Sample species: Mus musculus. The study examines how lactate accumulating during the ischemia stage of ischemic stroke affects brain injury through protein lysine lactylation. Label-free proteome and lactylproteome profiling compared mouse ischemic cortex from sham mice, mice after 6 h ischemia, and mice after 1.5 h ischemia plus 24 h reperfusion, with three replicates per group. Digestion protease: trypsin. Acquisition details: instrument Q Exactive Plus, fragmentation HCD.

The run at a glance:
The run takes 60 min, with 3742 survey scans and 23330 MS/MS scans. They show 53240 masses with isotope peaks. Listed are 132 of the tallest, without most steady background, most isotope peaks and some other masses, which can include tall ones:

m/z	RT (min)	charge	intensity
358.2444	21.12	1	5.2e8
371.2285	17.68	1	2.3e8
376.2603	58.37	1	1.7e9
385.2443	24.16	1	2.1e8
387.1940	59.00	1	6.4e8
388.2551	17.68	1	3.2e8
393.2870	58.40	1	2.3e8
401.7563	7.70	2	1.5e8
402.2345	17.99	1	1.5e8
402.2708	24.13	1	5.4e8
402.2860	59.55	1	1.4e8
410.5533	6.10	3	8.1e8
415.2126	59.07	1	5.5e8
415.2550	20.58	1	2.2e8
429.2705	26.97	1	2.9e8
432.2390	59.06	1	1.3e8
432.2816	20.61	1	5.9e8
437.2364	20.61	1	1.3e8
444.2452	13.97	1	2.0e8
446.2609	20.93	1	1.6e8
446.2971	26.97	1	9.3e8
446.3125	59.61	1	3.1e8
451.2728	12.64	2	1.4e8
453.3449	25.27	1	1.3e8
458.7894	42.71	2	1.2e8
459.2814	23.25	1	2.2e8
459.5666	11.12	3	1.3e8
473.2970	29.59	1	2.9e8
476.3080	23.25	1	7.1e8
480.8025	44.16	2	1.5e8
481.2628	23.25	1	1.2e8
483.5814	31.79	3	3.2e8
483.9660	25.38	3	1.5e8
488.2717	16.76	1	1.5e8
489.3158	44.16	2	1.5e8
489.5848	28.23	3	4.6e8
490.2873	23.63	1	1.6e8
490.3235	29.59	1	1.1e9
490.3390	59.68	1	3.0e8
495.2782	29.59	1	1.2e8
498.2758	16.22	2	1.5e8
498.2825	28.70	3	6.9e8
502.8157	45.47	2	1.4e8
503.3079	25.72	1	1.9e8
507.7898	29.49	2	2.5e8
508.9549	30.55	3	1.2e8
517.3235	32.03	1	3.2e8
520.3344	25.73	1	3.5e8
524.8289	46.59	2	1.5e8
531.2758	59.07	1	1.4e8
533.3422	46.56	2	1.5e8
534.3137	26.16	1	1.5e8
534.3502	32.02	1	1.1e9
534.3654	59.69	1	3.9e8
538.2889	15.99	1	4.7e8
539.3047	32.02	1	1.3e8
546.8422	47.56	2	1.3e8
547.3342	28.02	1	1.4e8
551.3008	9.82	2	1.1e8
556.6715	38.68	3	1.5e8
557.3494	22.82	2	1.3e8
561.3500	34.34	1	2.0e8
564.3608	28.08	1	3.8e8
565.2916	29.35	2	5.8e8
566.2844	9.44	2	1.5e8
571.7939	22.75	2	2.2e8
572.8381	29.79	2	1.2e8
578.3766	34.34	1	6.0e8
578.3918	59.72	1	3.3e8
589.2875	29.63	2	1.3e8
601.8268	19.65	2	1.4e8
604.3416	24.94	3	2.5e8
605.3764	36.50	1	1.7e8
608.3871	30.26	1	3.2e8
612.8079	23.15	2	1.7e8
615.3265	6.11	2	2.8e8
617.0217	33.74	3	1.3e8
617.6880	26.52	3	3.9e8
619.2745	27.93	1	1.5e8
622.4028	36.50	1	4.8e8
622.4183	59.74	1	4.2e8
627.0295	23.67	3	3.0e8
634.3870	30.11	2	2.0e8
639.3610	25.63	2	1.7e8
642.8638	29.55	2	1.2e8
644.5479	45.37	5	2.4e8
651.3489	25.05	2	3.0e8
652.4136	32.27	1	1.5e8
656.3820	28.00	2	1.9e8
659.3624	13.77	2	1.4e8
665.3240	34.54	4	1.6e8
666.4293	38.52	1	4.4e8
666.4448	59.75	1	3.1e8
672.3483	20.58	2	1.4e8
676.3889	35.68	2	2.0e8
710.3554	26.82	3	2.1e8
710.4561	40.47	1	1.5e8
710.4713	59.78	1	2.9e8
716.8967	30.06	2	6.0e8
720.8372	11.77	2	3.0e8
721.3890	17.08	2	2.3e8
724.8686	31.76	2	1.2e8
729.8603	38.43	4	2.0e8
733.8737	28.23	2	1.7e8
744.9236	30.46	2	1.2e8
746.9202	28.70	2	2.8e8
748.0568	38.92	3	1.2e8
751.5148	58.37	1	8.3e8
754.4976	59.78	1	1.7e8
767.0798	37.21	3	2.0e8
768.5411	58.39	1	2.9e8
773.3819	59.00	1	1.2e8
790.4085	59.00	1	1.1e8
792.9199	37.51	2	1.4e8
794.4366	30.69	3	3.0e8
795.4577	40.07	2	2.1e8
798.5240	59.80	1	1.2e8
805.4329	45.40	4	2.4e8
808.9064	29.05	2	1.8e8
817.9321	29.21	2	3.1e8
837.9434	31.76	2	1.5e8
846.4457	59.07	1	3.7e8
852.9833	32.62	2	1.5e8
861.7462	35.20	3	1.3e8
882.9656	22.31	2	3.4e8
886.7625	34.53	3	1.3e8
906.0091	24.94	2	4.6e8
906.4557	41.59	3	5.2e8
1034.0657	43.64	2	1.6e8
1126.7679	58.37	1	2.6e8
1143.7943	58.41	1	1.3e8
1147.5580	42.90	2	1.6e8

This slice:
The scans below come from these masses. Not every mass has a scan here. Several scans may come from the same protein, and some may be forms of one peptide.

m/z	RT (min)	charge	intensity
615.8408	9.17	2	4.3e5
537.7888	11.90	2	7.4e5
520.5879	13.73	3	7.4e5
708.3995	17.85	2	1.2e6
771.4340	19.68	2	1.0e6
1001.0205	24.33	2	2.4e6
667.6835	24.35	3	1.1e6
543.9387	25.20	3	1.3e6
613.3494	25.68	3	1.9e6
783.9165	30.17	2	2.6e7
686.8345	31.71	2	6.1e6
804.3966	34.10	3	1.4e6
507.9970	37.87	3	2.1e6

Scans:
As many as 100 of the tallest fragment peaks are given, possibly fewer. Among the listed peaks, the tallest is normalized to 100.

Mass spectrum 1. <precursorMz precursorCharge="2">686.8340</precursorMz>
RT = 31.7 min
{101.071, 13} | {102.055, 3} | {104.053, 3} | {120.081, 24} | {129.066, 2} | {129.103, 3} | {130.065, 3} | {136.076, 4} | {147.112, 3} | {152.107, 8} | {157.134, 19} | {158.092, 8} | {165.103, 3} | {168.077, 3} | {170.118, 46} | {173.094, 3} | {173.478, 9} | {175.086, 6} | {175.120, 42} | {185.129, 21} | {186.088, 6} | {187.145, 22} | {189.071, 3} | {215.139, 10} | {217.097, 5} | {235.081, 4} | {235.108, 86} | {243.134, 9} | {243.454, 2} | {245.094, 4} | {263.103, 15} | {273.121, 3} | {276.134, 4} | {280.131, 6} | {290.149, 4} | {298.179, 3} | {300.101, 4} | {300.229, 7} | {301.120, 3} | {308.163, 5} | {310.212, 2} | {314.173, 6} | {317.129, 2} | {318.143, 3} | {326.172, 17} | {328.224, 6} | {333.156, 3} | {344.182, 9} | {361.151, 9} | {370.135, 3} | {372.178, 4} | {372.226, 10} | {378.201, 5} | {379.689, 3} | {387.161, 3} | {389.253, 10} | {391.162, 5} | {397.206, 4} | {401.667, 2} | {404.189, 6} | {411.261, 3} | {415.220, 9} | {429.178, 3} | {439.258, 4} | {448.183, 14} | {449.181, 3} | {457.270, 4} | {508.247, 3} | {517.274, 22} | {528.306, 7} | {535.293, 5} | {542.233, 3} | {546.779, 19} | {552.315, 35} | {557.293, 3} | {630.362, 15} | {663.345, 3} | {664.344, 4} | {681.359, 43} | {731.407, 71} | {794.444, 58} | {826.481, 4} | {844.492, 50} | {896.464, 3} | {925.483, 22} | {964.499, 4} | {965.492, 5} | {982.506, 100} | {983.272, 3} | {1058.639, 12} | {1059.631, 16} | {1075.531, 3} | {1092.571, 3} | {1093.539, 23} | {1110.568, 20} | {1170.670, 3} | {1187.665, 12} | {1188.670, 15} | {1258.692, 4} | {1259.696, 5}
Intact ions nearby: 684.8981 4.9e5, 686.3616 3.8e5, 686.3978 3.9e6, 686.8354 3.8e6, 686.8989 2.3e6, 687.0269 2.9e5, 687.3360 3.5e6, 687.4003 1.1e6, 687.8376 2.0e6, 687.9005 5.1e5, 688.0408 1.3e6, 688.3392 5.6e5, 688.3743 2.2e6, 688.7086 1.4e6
Likeliest peptide: DFQGMLEYK[hydroxyisobutyryl]R 90%
Marked peaks: 982.506 = y7, 235.108 = a2, 794.444 = y5, 681.359 = y4, 175.120 = y1, 552.315 = y3, 120.081 = imm. F, 1093.539 = y8-17, 925.483 = y6, 1110.568 = y8, 546.779 = y8-18(2+), 263.103 = b2, 448.183 = b4, 101.071 = imm. Q, 389.253 = y2, 215.139 = internal LE-28, 372.226 = y2-17, 243.134 = internal LE, 158.092 = y1-17, 186.088 = internal QG, 378.201 = internal YK[hydroxyisobutyryl], 535.293 = y3-17, 391.162 = b3, 245.094 = b2-18, 964.499 = y7-18, 276.134 = internal FQ, 136.076 = imm. Y, 663.345 = y4-18, 102.055 = imm. E, 189.071 = internal GM, 104.053 = imm. M, 333.156 = internal FQG, 317.129 = internal QGM

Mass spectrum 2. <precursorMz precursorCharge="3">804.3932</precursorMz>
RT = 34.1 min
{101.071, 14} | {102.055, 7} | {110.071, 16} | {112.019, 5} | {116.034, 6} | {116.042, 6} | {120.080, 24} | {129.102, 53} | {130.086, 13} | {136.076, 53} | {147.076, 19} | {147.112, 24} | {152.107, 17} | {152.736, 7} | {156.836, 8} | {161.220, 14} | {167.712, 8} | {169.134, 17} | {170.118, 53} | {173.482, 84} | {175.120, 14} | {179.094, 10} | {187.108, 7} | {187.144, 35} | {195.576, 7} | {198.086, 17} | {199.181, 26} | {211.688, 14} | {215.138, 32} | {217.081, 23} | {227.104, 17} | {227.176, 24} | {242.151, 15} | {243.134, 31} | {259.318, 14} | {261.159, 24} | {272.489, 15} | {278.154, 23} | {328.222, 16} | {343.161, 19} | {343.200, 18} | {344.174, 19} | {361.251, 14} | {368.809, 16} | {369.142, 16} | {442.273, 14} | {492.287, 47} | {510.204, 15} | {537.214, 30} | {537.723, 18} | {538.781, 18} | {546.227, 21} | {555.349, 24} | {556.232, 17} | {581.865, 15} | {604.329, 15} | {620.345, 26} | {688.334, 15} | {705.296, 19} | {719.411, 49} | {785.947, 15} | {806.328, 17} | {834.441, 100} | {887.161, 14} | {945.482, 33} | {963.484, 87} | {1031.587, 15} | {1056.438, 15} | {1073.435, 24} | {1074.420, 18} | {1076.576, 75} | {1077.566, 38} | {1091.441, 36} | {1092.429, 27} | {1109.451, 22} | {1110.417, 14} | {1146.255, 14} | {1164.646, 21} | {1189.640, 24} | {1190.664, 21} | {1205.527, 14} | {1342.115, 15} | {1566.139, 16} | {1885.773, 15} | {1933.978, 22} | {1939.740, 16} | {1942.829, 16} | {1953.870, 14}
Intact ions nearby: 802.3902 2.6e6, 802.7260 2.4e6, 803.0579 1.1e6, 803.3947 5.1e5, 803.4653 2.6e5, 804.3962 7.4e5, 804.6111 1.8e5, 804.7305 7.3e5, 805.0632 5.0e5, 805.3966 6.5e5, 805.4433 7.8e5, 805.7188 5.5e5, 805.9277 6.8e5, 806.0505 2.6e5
Likeliest peptide: DDKNTMTDSTILLEDVQK[hydroxyisobutyryl]MK 90%
Marked peaks: 834.441 = y6, 963.484 = y7, 1076.576 = y8, 129.102 = y1-18, 719.411 = y5, 492.287 = y3, 1091.441 = b10-18, 945.482 = y7-18, 1092.429 = b10-17, 620.345 = y4, 147.112 = y1, 1189.640 = y9, 278.154 = y2, 1109.451 = b10, 546.227 = b10-18(2+), 343.161 = internal DVQ, 705.296 = b6, 538.781 = y8(2+), 556.232 = b5-18, 806.328 = b7, 328.222 = internal TIL, 101.071 = imm. Q, 130.086 = y1-17, 102.055 = imm. E

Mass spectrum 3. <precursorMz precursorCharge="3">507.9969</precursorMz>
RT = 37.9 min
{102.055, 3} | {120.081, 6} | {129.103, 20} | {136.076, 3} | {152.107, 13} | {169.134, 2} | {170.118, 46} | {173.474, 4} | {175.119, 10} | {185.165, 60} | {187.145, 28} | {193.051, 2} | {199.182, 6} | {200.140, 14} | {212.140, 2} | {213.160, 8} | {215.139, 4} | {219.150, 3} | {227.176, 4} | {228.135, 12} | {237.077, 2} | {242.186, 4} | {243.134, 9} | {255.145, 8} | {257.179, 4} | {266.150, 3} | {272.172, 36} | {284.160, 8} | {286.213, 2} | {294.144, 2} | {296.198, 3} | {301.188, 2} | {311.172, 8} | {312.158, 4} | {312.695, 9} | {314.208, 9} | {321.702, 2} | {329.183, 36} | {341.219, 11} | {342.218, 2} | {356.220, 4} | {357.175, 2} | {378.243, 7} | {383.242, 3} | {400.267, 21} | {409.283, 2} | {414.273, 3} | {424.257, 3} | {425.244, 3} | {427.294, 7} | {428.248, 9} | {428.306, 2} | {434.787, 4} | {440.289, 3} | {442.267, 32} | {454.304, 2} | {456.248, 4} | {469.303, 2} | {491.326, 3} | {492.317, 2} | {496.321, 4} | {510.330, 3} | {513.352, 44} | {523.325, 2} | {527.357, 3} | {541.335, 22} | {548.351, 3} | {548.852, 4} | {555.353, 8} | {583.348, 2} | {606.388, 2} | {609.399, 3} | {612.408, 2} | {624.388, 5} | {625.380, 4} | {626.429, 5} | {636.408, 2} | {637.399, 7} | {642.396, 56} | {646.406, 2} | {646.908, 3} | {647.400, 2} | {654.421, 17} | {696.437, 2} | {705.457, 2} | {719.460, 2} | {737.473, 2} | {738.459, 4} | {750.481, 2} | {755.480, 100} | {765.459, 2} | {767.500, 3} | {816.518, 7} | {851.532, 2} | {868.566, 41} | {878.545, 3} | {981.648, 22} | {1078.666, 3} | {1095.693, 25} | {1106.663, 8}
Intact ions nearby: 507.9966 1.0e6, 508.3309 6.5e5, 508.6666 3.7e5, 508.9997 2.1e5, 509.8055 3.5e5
Likeliest peptide: LVK[hydroxyisobutyryl]NLILELKPR 90%
Marked peaks: 755.480 = y6, 185.165 = a2, 642.396 = y5, 513.352 = y4, 868.566 = y7, 272.172 = y2, 329.183 = internal K[hydroxyisobutyryl]N, 442.267 = internal K[hydroxyisobutyryl]NL, 1095.693 = y9, 541.335 = b4, 981.648 = y8, 400.267 = y3, 654.421 = b5, 200.140 = internal NL-28, 228.135 = internal NL, 341.219 = internal NLI, 175.119 = y1, 314.208 = internal VK[hydroxyisobutyryl], 243.134 = internal LE, 312.695 = y5-18(2+), 428.248 = internal VK[hydroxyisobutyryl]N, 255.145 = y2-17, 213.160 = b2, 555.353 = internal K[hydroxyisobutyryl]NLI, 427.294 = b3, 378.243 = y6(2+), 637.399 = b5-17, 199.182 = internal LI-28, 624.388 = y5-18, 626.429 = a5, 227.176 = internal LI, 242.186 = internal LK, 434.787 = y7(2+), 257.179 = y4(2+), 548.852 = y9(2+) M+1, 215.139 = internal LE-28, 738.459 = y6-17, 356.220 = internal ILE, 496.321 = y4-17, 1078.666 = y9-17, 646.908 = y10-17(2+), 491.326 = y8(2+), 548.351 = y9(2+), 767.500 = b6, 102.055 = imm. E, 383.242 = y3-17, 851.532 = y7-17, 636.408 = b5-18, 454.304 = internal NLIL, 523.325 = b4-18, 286.213 = internal VK[hydroxyisobutyryl]-28, 321.702 = y5(2+), 737.473 = y6-18, 750.481 = b6-17, 409.283 = b3-18, 696.437 = y11-17(2+), 301.188 = internal K[hydroxyisobutyryl]N-28, 646.406 = y10-18(2+), 469.303 = internal LILE

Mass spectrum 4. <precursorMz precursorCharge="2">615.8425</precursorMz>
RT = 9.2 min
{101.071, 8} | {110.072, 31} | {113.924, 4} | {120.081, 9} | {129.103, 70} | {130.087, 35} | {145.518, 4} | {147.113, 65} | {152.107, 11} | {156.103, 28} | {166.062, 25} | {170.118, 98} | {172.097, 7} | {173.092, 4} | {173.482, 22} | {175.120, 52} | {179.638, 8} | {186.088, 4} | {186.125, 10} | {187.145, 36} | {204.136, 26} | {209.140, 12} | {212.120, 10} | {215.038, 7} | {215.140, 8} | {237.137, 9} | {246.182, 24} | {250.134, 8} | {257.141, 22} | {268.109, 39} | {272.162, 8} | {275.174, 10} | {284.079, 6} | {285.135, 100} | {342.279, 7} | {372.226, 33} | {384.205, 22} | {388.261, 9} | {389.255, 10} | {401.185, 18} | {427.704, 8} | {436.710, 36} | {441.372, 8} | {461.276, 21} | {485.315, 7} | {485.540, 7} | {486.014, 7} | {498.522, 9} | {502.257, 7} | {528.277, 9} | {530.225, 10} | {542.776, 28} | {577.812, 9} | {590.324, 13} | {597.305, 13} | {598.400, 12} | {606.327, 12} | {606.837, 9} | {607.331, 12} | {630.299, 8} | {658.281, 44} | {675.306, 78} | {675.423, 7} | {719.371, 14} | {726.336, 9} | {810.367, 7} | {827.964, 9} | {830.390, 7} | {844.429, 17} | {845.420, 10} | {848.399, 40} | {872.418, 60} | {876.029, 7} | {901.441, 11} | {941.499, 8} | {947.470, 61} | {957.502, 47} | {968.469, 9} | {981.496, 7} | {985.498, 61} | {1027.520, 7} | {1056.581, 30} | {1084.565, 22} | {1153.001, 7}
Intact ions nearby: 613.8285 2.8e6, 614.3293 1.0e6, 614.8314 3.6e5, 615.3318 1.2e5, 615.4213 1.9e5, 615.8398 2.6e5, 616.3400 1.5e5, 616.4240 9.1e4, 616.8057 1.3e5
Likeliest peptide: REDEQK[hydroxyisobutyryl]LVK 90%
Marked peaks: 129.103 = y1-18, 147.113 = y1, 985.498 = b7, 872.418 = b6, 957.502 = a7, 658.281 = b5, 436.710 = b6(2+), 130.087 = y1-17, 246.182 = y2, 1084.565 = b8, 607.331 = precursor-17(2+), 530.225 = b4, 606.837 = precursor-18(2+), 968.469 = b7-17, 101.071 = imm. Q, 427.704 = b6-18(2+)

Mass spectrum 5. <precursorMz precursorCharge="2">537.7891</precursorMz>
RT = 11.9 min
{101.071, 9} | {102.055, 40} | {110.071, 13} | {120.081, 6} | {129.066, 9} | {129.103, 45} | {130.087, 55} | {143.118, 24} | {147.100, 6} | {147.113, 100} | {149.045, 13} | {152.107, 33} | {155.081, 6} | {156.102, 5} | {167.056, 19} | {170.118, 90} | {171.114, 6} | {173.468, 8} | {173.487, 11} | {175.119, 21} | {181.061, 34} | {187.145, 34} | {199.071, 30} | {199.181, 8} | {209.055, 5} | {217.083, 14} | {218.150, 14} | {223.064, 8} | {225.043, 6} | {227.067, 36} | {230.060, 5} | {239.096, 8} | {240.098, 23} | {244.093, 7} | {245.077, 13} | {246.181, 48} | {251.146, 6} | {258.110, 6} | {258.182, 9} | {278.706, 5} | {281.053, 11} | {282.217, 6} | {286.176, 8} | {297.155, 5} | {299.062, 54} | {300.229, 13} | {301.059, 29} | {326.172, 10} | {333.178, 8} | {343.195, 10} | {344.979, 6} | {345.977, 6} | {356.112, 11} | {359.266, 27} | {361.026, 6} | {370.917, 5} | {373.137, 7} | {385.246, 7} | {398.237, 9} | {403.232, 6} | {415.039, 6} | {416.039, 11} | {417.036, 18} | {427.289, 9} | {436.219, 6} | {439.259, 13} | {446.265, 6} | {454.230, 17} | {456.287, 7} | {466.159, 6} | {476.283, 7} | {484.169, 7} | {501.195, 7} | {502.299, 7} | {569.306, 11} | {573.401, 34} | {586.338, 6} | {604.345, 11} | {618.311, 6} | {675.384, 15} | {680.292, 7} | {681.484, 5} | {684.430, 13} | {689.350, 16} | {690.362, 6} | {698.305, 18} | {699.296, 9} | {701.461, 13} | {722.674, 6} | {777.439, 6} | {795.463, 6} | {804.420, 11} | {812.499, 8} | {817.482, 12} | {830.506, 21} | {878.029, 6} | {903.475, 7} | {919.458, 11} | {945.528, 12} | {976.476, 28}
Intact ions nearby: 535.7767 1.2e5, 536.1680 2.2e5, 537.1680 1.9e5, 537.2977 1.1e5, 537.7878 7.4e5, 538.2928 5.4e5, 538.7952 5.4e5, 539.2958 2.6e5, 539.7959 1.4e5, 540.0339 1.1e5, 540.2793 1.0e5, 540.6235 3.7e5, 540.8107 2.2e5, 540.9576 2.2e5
Likeliest peptide: EDEQK[hydroxyisobutyryl]LVK 90%
Marked peaks: 147.113 = y1, 130.087 = y1-17, 246.181 = y2, 129.103 = y1-18, 102.055 = a1, 227.067 = b2-18, 573.401 = y4, 359.266 = y3, 830.506 = y6, 698.305 = b5-18, 217.083 = a2, 245.077 = b2, 701.461 = y5, 684.430 = y5-17, 945.528 = y7, 356.112 = b3-18, 427.289 = internal K[hydroxyisobutyryl]LV, 101.071 = imm. Q, 812.499 = y6-18, 484.169 = b4-18, 373.137 = internal DEQ

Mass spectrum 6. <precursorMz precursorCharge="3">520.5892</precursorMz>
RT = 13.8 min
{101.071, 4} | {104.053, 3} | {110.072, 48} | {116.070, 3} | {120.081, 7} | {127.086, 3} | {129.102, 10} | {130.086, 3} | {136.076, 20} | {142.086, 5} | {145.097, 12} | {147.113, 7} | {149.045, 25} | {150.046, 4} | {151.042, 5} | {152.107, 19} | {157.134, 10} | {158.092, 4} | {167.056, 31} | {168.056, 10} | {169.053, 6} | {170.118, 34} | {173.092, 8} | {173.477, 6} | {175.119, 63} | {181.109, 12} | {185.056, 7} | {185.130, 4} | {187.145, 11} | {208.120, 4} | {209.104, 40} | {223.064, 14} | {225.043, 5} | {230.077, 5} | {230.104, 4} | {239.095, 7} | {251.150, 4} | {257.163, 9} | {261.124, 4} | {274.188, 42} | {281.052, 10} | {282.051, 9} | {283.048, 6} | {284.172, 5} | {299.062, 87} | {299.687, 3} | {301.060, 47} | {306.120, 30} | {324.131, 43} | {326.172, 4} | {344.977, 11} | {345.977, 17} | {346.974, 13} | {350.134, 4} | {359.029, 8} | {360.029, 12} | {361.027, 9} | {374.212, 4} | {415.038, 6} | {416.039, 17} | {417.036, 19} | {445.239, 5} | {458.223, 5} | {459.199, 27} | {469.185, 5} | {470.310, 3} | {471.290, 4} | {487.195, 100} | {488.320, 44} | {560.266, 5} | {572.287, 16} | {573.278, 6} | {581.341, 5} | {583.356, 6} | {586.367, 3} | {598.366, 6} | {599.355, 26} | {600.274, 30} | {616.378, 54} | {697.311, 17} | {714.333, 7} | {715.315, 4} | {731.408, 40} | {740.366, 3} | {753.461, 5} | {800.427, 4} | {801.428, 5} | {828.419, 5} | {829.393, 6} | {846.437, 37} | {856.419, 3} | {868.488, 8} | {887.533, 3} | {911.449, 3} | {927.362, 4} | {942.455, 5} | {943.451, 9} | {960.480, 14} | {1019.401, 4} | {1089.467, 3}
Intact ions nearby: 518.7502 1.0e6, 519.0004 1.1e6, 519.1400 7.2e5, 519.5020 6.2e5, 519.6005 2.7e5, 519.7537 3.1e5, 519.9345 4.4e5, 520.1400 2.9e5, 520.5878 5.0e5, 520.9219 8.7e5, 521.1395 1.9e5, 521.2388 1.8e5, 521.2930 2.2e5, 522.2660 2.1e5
Likeliest peptide: HADYLNDDQK[hydroxyisobutyryl]VR 90%
Marked peaks: 487.195 = b4, 175.119 = y1, 616.378 = y4, 110.072 = imm. H, 488.320 = y3, 324.131 = b3, 274.188 = y2, 209.104 = b2, 731.408 = y5, 846.437 = y6, 306.120 = b3-18, 600.274 = b5, 459.199 = a4, 599.355 = y4-17, 136.076 = imm. Y, 572.287 = a5, 960.480 = y7, 181.109 = a2, 257.163 = y2-17, 943.451 = y7-17, 598.366 = y4-18, 469.185 = b4-18, 942.455 = y7-18, 458.223 = internal DQK[hydroxyisobutyryl], 230.077 = internal ND, 828.419 = y6-18, 471.290 = y3-17, 350.134 = internal ADY, 927.362 = b8-17, 101.071 = imm. Q, 158.092 = y1-17, 470.310 = y3-18

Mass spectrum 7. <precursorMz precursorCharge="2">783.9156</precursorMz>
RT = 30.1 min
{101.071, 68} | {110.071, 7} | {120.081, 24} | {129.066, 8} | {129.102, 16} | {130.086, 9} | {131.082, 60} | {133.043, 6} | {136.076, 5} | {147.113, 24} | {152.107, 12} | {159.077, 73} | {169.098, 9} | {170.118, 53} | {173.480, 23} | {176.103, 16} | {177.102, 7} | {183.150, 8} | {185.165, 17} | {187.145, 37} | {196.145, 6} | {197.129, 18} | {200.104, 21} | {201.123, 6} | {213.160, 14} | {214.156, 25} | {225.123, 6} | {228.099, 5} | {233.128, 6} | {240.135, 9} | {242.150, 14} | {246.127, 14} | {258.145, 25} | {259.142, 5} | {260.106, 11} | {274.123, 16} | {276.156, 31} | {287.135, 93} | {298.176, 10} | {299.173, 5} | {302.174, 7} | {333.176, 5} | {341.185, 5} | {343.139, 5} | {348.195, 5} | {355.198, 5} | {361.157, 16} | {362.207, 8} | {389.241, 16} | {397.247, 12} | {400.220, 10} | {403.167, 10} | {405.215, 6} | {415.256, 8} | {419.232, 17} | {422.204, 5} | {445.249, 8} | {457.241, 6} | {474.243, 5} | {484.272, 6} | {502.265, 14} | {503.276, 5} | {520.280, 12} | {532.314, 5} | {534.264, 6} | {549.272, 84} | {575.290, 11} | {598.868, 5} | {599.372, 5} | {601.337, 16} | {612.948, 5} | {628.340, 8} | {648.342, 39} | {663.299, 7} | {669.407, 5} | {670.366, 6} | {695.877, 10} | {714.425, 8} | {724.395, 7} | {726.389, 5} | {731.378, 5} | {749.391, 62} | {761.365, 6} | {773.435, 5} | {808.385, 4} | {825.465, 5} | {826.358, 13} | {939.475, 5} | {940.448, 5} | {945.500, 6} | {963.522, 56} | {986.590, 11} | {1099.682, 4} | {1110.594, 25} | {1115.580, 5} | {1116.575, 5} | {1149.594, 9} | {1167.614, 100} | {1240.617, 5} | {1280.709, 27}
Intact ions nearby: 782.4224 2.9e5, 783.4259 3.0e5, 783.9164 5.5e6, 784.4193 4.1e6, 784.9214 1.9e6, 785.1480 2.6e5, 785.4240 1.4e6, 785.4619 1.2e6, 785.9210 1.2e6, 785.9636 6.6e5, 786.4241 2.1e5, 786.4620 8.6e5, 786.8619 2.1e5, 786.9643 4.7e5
Likeliest peptide: SAQLGFK[hydroxyisobutyryl]TVC[Carbamidomethyl]IEK 90%
Marked peaks: 1167.614 = y9, 287.135 = b3, 549.272 = y4, 159.077 = b2, 101.071 = imm. Q, 749.391 = y6, 131.082 = a2, 963.522 = y7, 648.342 = y5, 276.156 = y2, 1280.709 = y10, 214.156 = internal QL-28, 258.145 = y2-18, 1110.594 = y8, 147.113 = y1, 120.081 = imm. F, 200.104 = internal AQ, 419.232 = internal GFK[hydroxyisobutyryl], 389.241 = y3, 361.157 = internal TVC[Carbamidomethyl], 274.123 = internal C[Carbamidomethyl]I, 129.102 = y1-18, 246.127 = internal C[Carbamidomethyl]I-28, 242.150 = internal QL, 520.280 = internal GFK[hydroxyisobutyryl]T, 397.247 = internal K[hydroxyisobutyryl]TV-18, 575.290 = internal K[hydroxyisobutyryl]TVC[Carbamidomethyl], 260.106 = internal VC[Carbamidomethyl], 400.220 = b4, 403.167 = internal C[Carbamidomethyl]IE, 695.877 = y11-18(2+), 130.086 = y1-17, 1149.594 = y9-18, 415.256 = internal K[hydroxyisobutyryl]TV, 362.207 = internal FK[hydroxyisobutyryl], 133.043 = imm. C(cam), 457.241 = b5, 201.123 = internal TV, 299.173 = internal QLG, 259.142 = a3, 532.314 = internal LGFK[hydroxyisobutyryl], 474.243 = internal TVC[Carbamidomethyl]I, 731.378 = y6-18

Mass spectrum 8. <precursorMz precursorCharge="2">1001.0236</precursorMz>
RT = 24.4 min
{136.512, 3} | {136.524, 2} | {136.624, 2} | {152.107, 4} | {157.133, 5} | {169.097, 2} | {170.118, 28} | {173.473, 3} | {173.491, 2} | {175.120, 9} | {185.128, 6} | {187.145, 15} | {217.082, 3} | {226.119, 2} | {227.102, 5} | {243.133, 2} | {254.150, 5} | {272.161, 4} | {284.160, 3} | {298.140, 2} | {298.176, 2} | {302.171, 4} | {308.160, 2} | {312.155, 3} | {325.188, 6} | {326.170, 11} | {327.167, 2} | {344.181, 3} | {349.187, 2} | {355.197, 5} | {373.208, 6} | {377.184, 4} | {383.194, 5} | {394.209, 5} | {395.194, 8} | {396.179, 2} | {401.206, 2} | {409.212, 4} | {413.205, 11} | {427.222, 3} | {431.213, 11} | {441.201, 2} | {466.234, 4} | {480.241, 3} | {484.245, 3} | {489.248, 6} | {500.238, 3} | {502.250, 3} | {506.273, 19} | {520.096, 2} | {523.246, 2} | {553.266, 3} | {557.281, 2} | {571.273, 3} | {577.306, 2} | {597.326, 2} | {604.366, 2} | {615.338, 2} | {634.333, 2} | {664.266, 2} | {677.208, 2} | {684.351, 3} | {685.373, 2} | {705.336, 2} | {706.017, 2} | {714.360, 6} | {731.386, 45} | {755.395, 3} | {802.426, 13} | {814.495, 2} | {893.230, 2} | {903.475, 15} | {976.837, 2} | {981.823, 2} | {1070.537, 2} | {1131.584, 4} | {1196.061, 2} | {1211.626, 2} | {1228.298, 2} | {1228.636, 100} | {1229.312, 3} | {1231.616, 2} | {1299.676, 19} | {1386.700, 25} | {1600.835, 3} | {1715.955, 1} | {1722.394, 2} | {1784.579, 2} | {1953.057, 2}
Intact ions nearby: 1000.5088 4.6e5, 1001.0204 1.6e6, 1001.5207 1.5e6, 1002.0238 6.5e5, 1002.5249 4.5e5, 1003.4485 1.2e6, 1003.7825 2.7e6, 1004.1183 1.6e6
Likeliest peptide: ALSEK[hydroxyisobutyryl]SAPEVTAPGAPAYR 90%
Marked peaks: 1228.636 = y12, 731.386 = y7, 1386.700 = y14, 1299.676 = y13, 506.273 = y4, 903.475 = y9, 802.426 = y8, 431.213 = internal SEK[hydroxyisobutyryl], 326.170 = internal PEV, 413.205 = internal SEK[hydroxyisobutyryl]-18, 175.120 = y1, 714.360 = y7-17, 489.248 = y4-17, 185.128 = b2, 373.208 = a4, 394.209 = internal PGAPA, 254.150 = b3-18, 383.194 = b4-18, 157.133 = a2, 227.102 = internal PE, 272.161 = b3, 302.171 = internal K[hydroxyisobutyryl]S, 1131.584 = y11, 1600.835 = y15, 217.082 = internal SE, 755.395 = b7-18, 284.160 = internal K[hydroxyisobutyryl]S-18, 684.351 = b13(2+), 344.181 = internal EK[hydroxyisobutyryl], 502.250 = internal EK[hydroxyisobutyryl]SA, 427.222 = internal PEVT, 226.119 = internal APG, 597.326 = b5-18, 308.160 = internal PEV-18, 401.206 = b4, 327.167 = internal TAPG, 1211.626 = y12-17, 577.306 = y5, 557.281 = y11-18(2+), 634.333 = y6, 169.097 = internal AP, 298.140 = internal APE, 615.338 = b5

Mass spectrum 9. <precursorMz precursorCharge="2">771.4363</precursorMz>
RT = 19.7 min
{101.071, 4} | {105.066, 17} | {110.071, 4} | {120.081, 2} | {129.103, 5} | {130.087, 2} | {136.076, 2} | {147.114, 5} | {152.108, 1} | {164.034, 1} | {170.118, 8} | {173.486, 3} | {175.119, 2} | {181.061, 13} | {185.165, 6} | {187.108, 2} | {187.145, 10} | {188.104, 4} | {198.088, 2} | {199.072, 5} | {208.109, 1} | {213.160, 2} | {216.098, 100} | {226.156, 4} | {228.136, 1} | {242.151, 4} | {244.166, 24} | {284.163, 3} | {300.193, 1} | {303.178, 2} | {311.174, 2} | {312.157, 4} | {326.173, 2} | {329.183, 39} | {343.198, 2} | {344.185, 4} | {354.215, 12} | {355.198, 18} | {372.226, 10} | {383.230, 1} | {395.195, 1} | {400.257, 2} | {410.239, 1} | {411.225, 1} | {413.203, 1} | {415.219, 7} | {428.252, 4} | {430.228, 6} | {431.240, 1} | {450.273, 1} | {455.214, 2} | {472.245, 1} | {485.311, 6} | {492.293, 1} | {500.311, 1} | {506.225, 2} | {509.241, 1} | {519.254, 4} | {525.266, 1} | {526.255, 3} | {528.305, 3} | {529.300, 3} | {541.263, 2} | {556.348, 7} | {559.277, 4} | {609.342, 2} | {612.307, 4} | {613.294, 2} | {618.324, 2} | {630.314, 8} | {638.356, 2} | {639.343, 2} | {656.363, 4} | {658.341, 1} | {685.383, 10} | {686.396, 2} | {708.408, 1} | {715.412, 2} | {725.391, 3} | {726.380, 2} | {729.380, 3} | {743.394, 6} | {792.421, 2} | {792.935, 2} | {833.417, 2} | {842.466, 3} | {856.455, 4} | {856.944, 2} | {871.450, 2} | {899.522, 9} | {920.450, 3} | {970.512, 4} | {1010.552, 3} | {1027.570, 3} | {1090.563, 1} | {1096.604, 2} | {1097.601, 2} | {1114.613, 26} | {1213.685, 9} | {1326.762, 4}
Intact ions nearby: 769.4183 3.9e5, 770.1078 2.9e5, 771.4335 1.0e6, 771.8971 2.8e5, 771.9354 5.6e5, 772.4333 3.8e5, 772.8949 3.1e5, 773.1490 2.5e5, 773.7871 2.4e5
Likeliest peptide: SQLVSQK[hydroxyisobutyryl]EAIQPK 90%
Marked peaks: 216.098 = b2, 329.183 = b3, 1114.613 = y9, 244.166 = y2, 355.198 = y3-17, 354.215 = y3-18, 372.226 = y3, 685.383 = y6, 899.522 = y7, 1213.685 = y10, 415.219 = internal K[hydroxyisobutyryl]EA, 556.348 = y5, 185.165 = internal LV-28, 430.228 = internal SQK[hydroxyisobutyryl], 485.311 = y4, 199.072 = b2-17, 147.114 = y1, 129.103 = y1-18, 1326.762 = y11, 226.156 = y2-18, 242.151 = internal QL, 312.157 = b3-17, 559.277 = internal SQK[hydroxyisobutyryl]E, 344.185 = internal K[hydroxyisobutyryl]E, 428.252 = b4, 101.071 = imm. Q, 188.104 = a2, 528.305 = internal K[hydroxyisobutyryl]EAI, 1010.552 = y8-17, 1027.570 = y8, 529.300 = internal VSQK[hydroxyisobutyryl], 130.087 = y1-17, 326.173 = internal K[hydroxyisobutyryl]E-18, 343.198 = y6(2+), 1097.601 = y9-18 M+1, 187.108 = internal VS, 213.160 = internal LV, 400.257 = a4, 311.174 = b3-18, 198.088 = b2-18, 1096.604 = y9-18, 300.193 = internal LVS, 411.225 = b4-17, 472.245 = internal QK[hydroxyisobutyryl]E, 410.239 = b4-18

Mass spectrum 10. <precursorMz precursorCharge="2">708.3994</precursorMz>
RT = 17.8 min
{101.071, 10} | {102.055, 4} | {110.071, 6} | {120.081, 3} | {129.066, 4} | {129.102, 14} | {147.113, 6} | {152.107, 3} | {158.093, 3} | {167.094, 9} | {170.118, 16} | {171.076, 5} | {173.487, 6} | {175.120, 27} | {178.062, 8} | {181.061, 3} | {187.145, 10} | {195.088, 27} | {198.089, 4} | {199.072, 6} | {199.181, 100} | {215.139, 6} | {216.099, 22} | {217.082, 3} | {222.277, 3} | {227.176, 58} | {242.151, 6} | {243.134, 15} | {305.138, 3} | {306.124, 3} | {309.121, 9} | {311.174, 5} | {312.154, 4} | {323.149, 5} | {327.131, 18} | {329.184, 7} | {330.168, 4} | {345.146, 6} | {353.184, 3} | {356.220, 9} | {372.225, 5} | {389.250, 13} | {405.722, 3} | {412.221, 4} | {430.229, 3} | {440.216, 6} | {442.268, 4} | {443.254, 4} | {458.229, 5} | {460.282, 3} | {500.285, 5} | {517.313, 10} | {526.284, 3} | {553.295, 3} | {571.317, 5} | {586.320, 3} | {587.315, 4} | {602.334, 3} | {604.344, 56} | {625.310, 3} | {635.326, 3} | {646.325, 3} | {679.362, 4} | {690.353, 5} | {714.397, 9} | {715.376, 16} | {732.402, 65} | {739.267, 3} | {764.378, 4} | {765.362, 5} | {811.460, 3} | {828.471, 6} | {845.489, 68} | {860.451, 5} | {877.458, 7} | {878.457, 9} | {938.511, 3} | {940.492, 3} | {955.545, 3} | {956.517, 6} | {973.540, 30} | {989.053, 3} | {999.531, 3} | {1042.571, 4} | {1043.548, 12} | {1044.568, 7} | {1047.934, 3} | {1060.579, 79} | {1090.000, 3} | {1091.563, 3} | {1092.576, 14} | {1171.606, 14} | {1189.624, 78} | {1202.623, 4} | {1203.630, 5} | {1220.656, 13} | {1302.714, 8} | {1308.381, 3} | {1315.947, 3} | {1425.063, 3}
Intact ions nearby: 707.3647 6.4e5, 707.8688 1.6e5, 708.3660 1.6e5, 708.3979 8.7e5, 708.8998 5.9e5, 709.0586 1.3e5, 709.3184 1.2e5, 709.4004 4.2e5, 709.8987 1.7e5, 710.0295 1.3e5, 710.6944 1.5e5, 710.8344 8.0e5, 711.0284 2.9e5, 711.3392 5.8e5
Likeliest peptide: LLESQLQSQK[hydroxyisobutyryl]R 90%
Marked peaks: 199.181 = a2, 1060.579 = y8, 1189.624 = y9, 845.489 = y6, 732.402 = y5, 227.176 = b2, 604.344 = y4, 973.540 = y7, 175.120 = y1, 216.099 = internal SQ, 715.376 = y5-17, 243.134 = internal LE, 1171.606 = y9-18, 389.250 = y2, 1043.548 = y8-17, 517.313 = y3, 101.071 = imm. Q, 714.397 = y5-18, 356.220 = b3, 1302.714 = y10, 329.184 = internal SQL, 215.139 = internal LE-28, 242.151 = internal QL, 956.517 = y7-17, 199.072 = internal ES-18, 372.225 = y2-17, 500.285 = y3-17, 571.317 = b5, 311.174 = internal SQL-18, 458.229 = internal LESQ, 198.089 = internal SQ-18, 443.254 = b4, 102.055 = imm. E, 330.168 = internal LES, 587.315 = y4-17, 412.221 = internal SQK[hydroxyisobutyryl]-18, 312.154 = internal LES-18, 1042.571 = y8-18, 158.093 = y1-17, 553.295 = b5-18, 955.545 = y7-18, 217.082 = internal ES, 430.229 = internal SQK[hydroxyisobutyryl]

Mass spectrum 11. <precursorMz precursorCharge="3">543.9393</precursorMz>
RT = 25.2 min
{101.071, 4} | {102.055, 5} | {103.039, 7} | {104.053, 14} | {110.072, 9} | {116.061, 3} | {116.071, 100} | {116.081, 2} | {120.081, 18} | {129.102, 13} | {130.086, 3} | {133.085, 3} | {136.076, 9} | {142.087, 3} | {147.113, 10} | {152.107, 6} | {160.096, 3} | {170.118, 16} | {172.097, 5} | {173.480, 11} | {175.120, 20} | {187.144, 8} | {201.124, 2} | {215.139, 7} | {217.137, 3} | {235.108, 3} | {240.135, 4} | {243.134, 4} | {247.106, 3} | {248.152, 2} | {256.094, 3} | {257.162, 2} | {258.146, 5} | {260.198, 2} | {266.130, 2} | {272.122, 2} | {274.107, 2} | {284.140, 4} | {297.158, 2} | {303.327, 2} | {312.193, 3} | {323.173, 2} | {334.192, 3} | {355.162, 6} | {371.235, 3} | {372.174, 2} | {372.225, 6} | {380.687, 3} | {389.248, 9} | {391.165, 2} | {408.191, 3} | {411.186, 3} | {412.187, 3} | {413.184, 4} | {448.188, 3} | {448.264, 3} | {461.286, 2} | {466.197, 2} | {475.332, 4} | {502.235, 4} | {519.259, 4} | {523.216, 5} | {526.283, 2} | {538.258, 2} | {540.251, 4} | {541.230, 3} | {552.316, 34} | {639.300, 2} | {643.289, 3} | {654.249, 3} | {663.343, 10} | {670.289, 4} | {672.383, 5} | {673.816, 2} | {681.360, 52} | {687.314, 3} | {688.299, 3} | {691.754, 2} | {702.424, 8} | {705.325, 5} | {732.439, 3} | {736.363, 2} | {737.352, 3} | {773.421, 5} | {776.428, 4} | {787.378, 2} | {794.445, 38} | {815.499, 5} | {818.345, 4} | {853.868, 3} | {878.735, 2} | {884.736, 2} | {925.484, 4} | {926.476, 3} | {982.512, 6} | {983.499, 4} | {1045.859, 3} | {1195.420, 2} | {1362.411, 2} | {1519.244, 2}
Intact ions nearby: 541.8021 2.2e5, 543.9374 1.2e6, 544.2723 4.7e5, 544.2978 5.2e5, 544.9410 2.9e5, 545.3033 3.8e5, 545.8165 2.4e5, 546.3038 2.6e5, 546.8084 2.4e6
Compared with scan 1, the neutral mass is about 257.14 Da heavier. The peaks in common include that scan's y1, y2, y3, y4, y5, y6 and y7. Shifted by that mass: scan 1's b4 to 705.325 (b6 here).
Likeliest peptide: EKDFQGMLEYK[hydroxyisobutyryl]R 90%
Marked peaks: 681.360 = y4, 794.445 = y5, 552.316 = y3, 175.120 = y1, 120.081 = imm. F, 104.053 = imm. M, 663.343 = y4-18, 389.248 = y2, 136.076 = imm. Y, 215.139 = internal LE-28, 372.225 = y2-17, 355.162 = b3-18, 982.512 = y7, 102.055 = a1, 258.146 = b2, 705.325 = b6, 243.134 = internal LE, 101.071 = imm. Q, 519.259 = internal KDFQ, 502.235 = b4-18, 818.345 = b7-18, 240.135 = b2-18, 776.428 = y5-18, 925.484 = y6, 687.314 = b6-18, 688.299 = b6-17, 448.188 = internal DFQG, 538.258 = precursor-17(3+), 391.165 = internal DFQ

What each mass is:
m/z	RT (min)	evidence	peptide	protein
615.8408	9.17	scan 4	REDEQK[hydroxyisobutyryl]LVK	Myo5a
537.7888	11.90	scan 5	EDEQK[hydroxyisobutyryl]LVK	Myo5a
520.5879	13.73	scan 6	HADYLNDDQK[hydroxyisobutyryl]VR	Myo5a
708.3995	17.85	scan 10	LLESQLQSQK[hydroxyisobutyryl]R	Myo5a
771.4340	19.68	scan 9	SQLVSQK[hydroxyisobutyryl]EAIQPK	Myo5a
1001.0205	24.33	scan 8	ALSEK[hydroxyisobutyryl]SAPEVTAPGAPAYR	Myo5a
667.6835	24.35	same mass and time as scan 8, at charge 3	ALSEK[hydroxyisobutyryl]SAPEVTAPGAPAYR	Myo5a
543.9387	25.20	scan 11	EKDFQGMLEYK[hydroxyisobutyryl]R	Myo5a
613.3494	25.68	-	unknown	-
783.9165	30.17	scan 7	SAQLGFK[hydroxyisobutyryl]TVC[Carbamidomethyl]IEK	Dld
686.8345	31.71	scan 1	DFQGMLEYK[hydroxyisobutyryl]R	Myo5a
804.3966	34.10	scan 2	DDKNTMTDSTILLEDVQK[hydroxyisobutyryl]MK	Myo5a
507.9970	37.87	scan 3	LVK[hydroxyisobutyryl]NLILELKPR	Myo5a

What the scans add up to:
- Scans 1, 2, 3, 4, 5, 6, 8, 9, 10 and 11: 10 peptides of Unconventional myosin-Va (Myo5a, Q99104). These scans cover residues 1228-1246, 1271-1303, 1321-1331, 1468-1496 and 1517-1528 of its 1853 residues.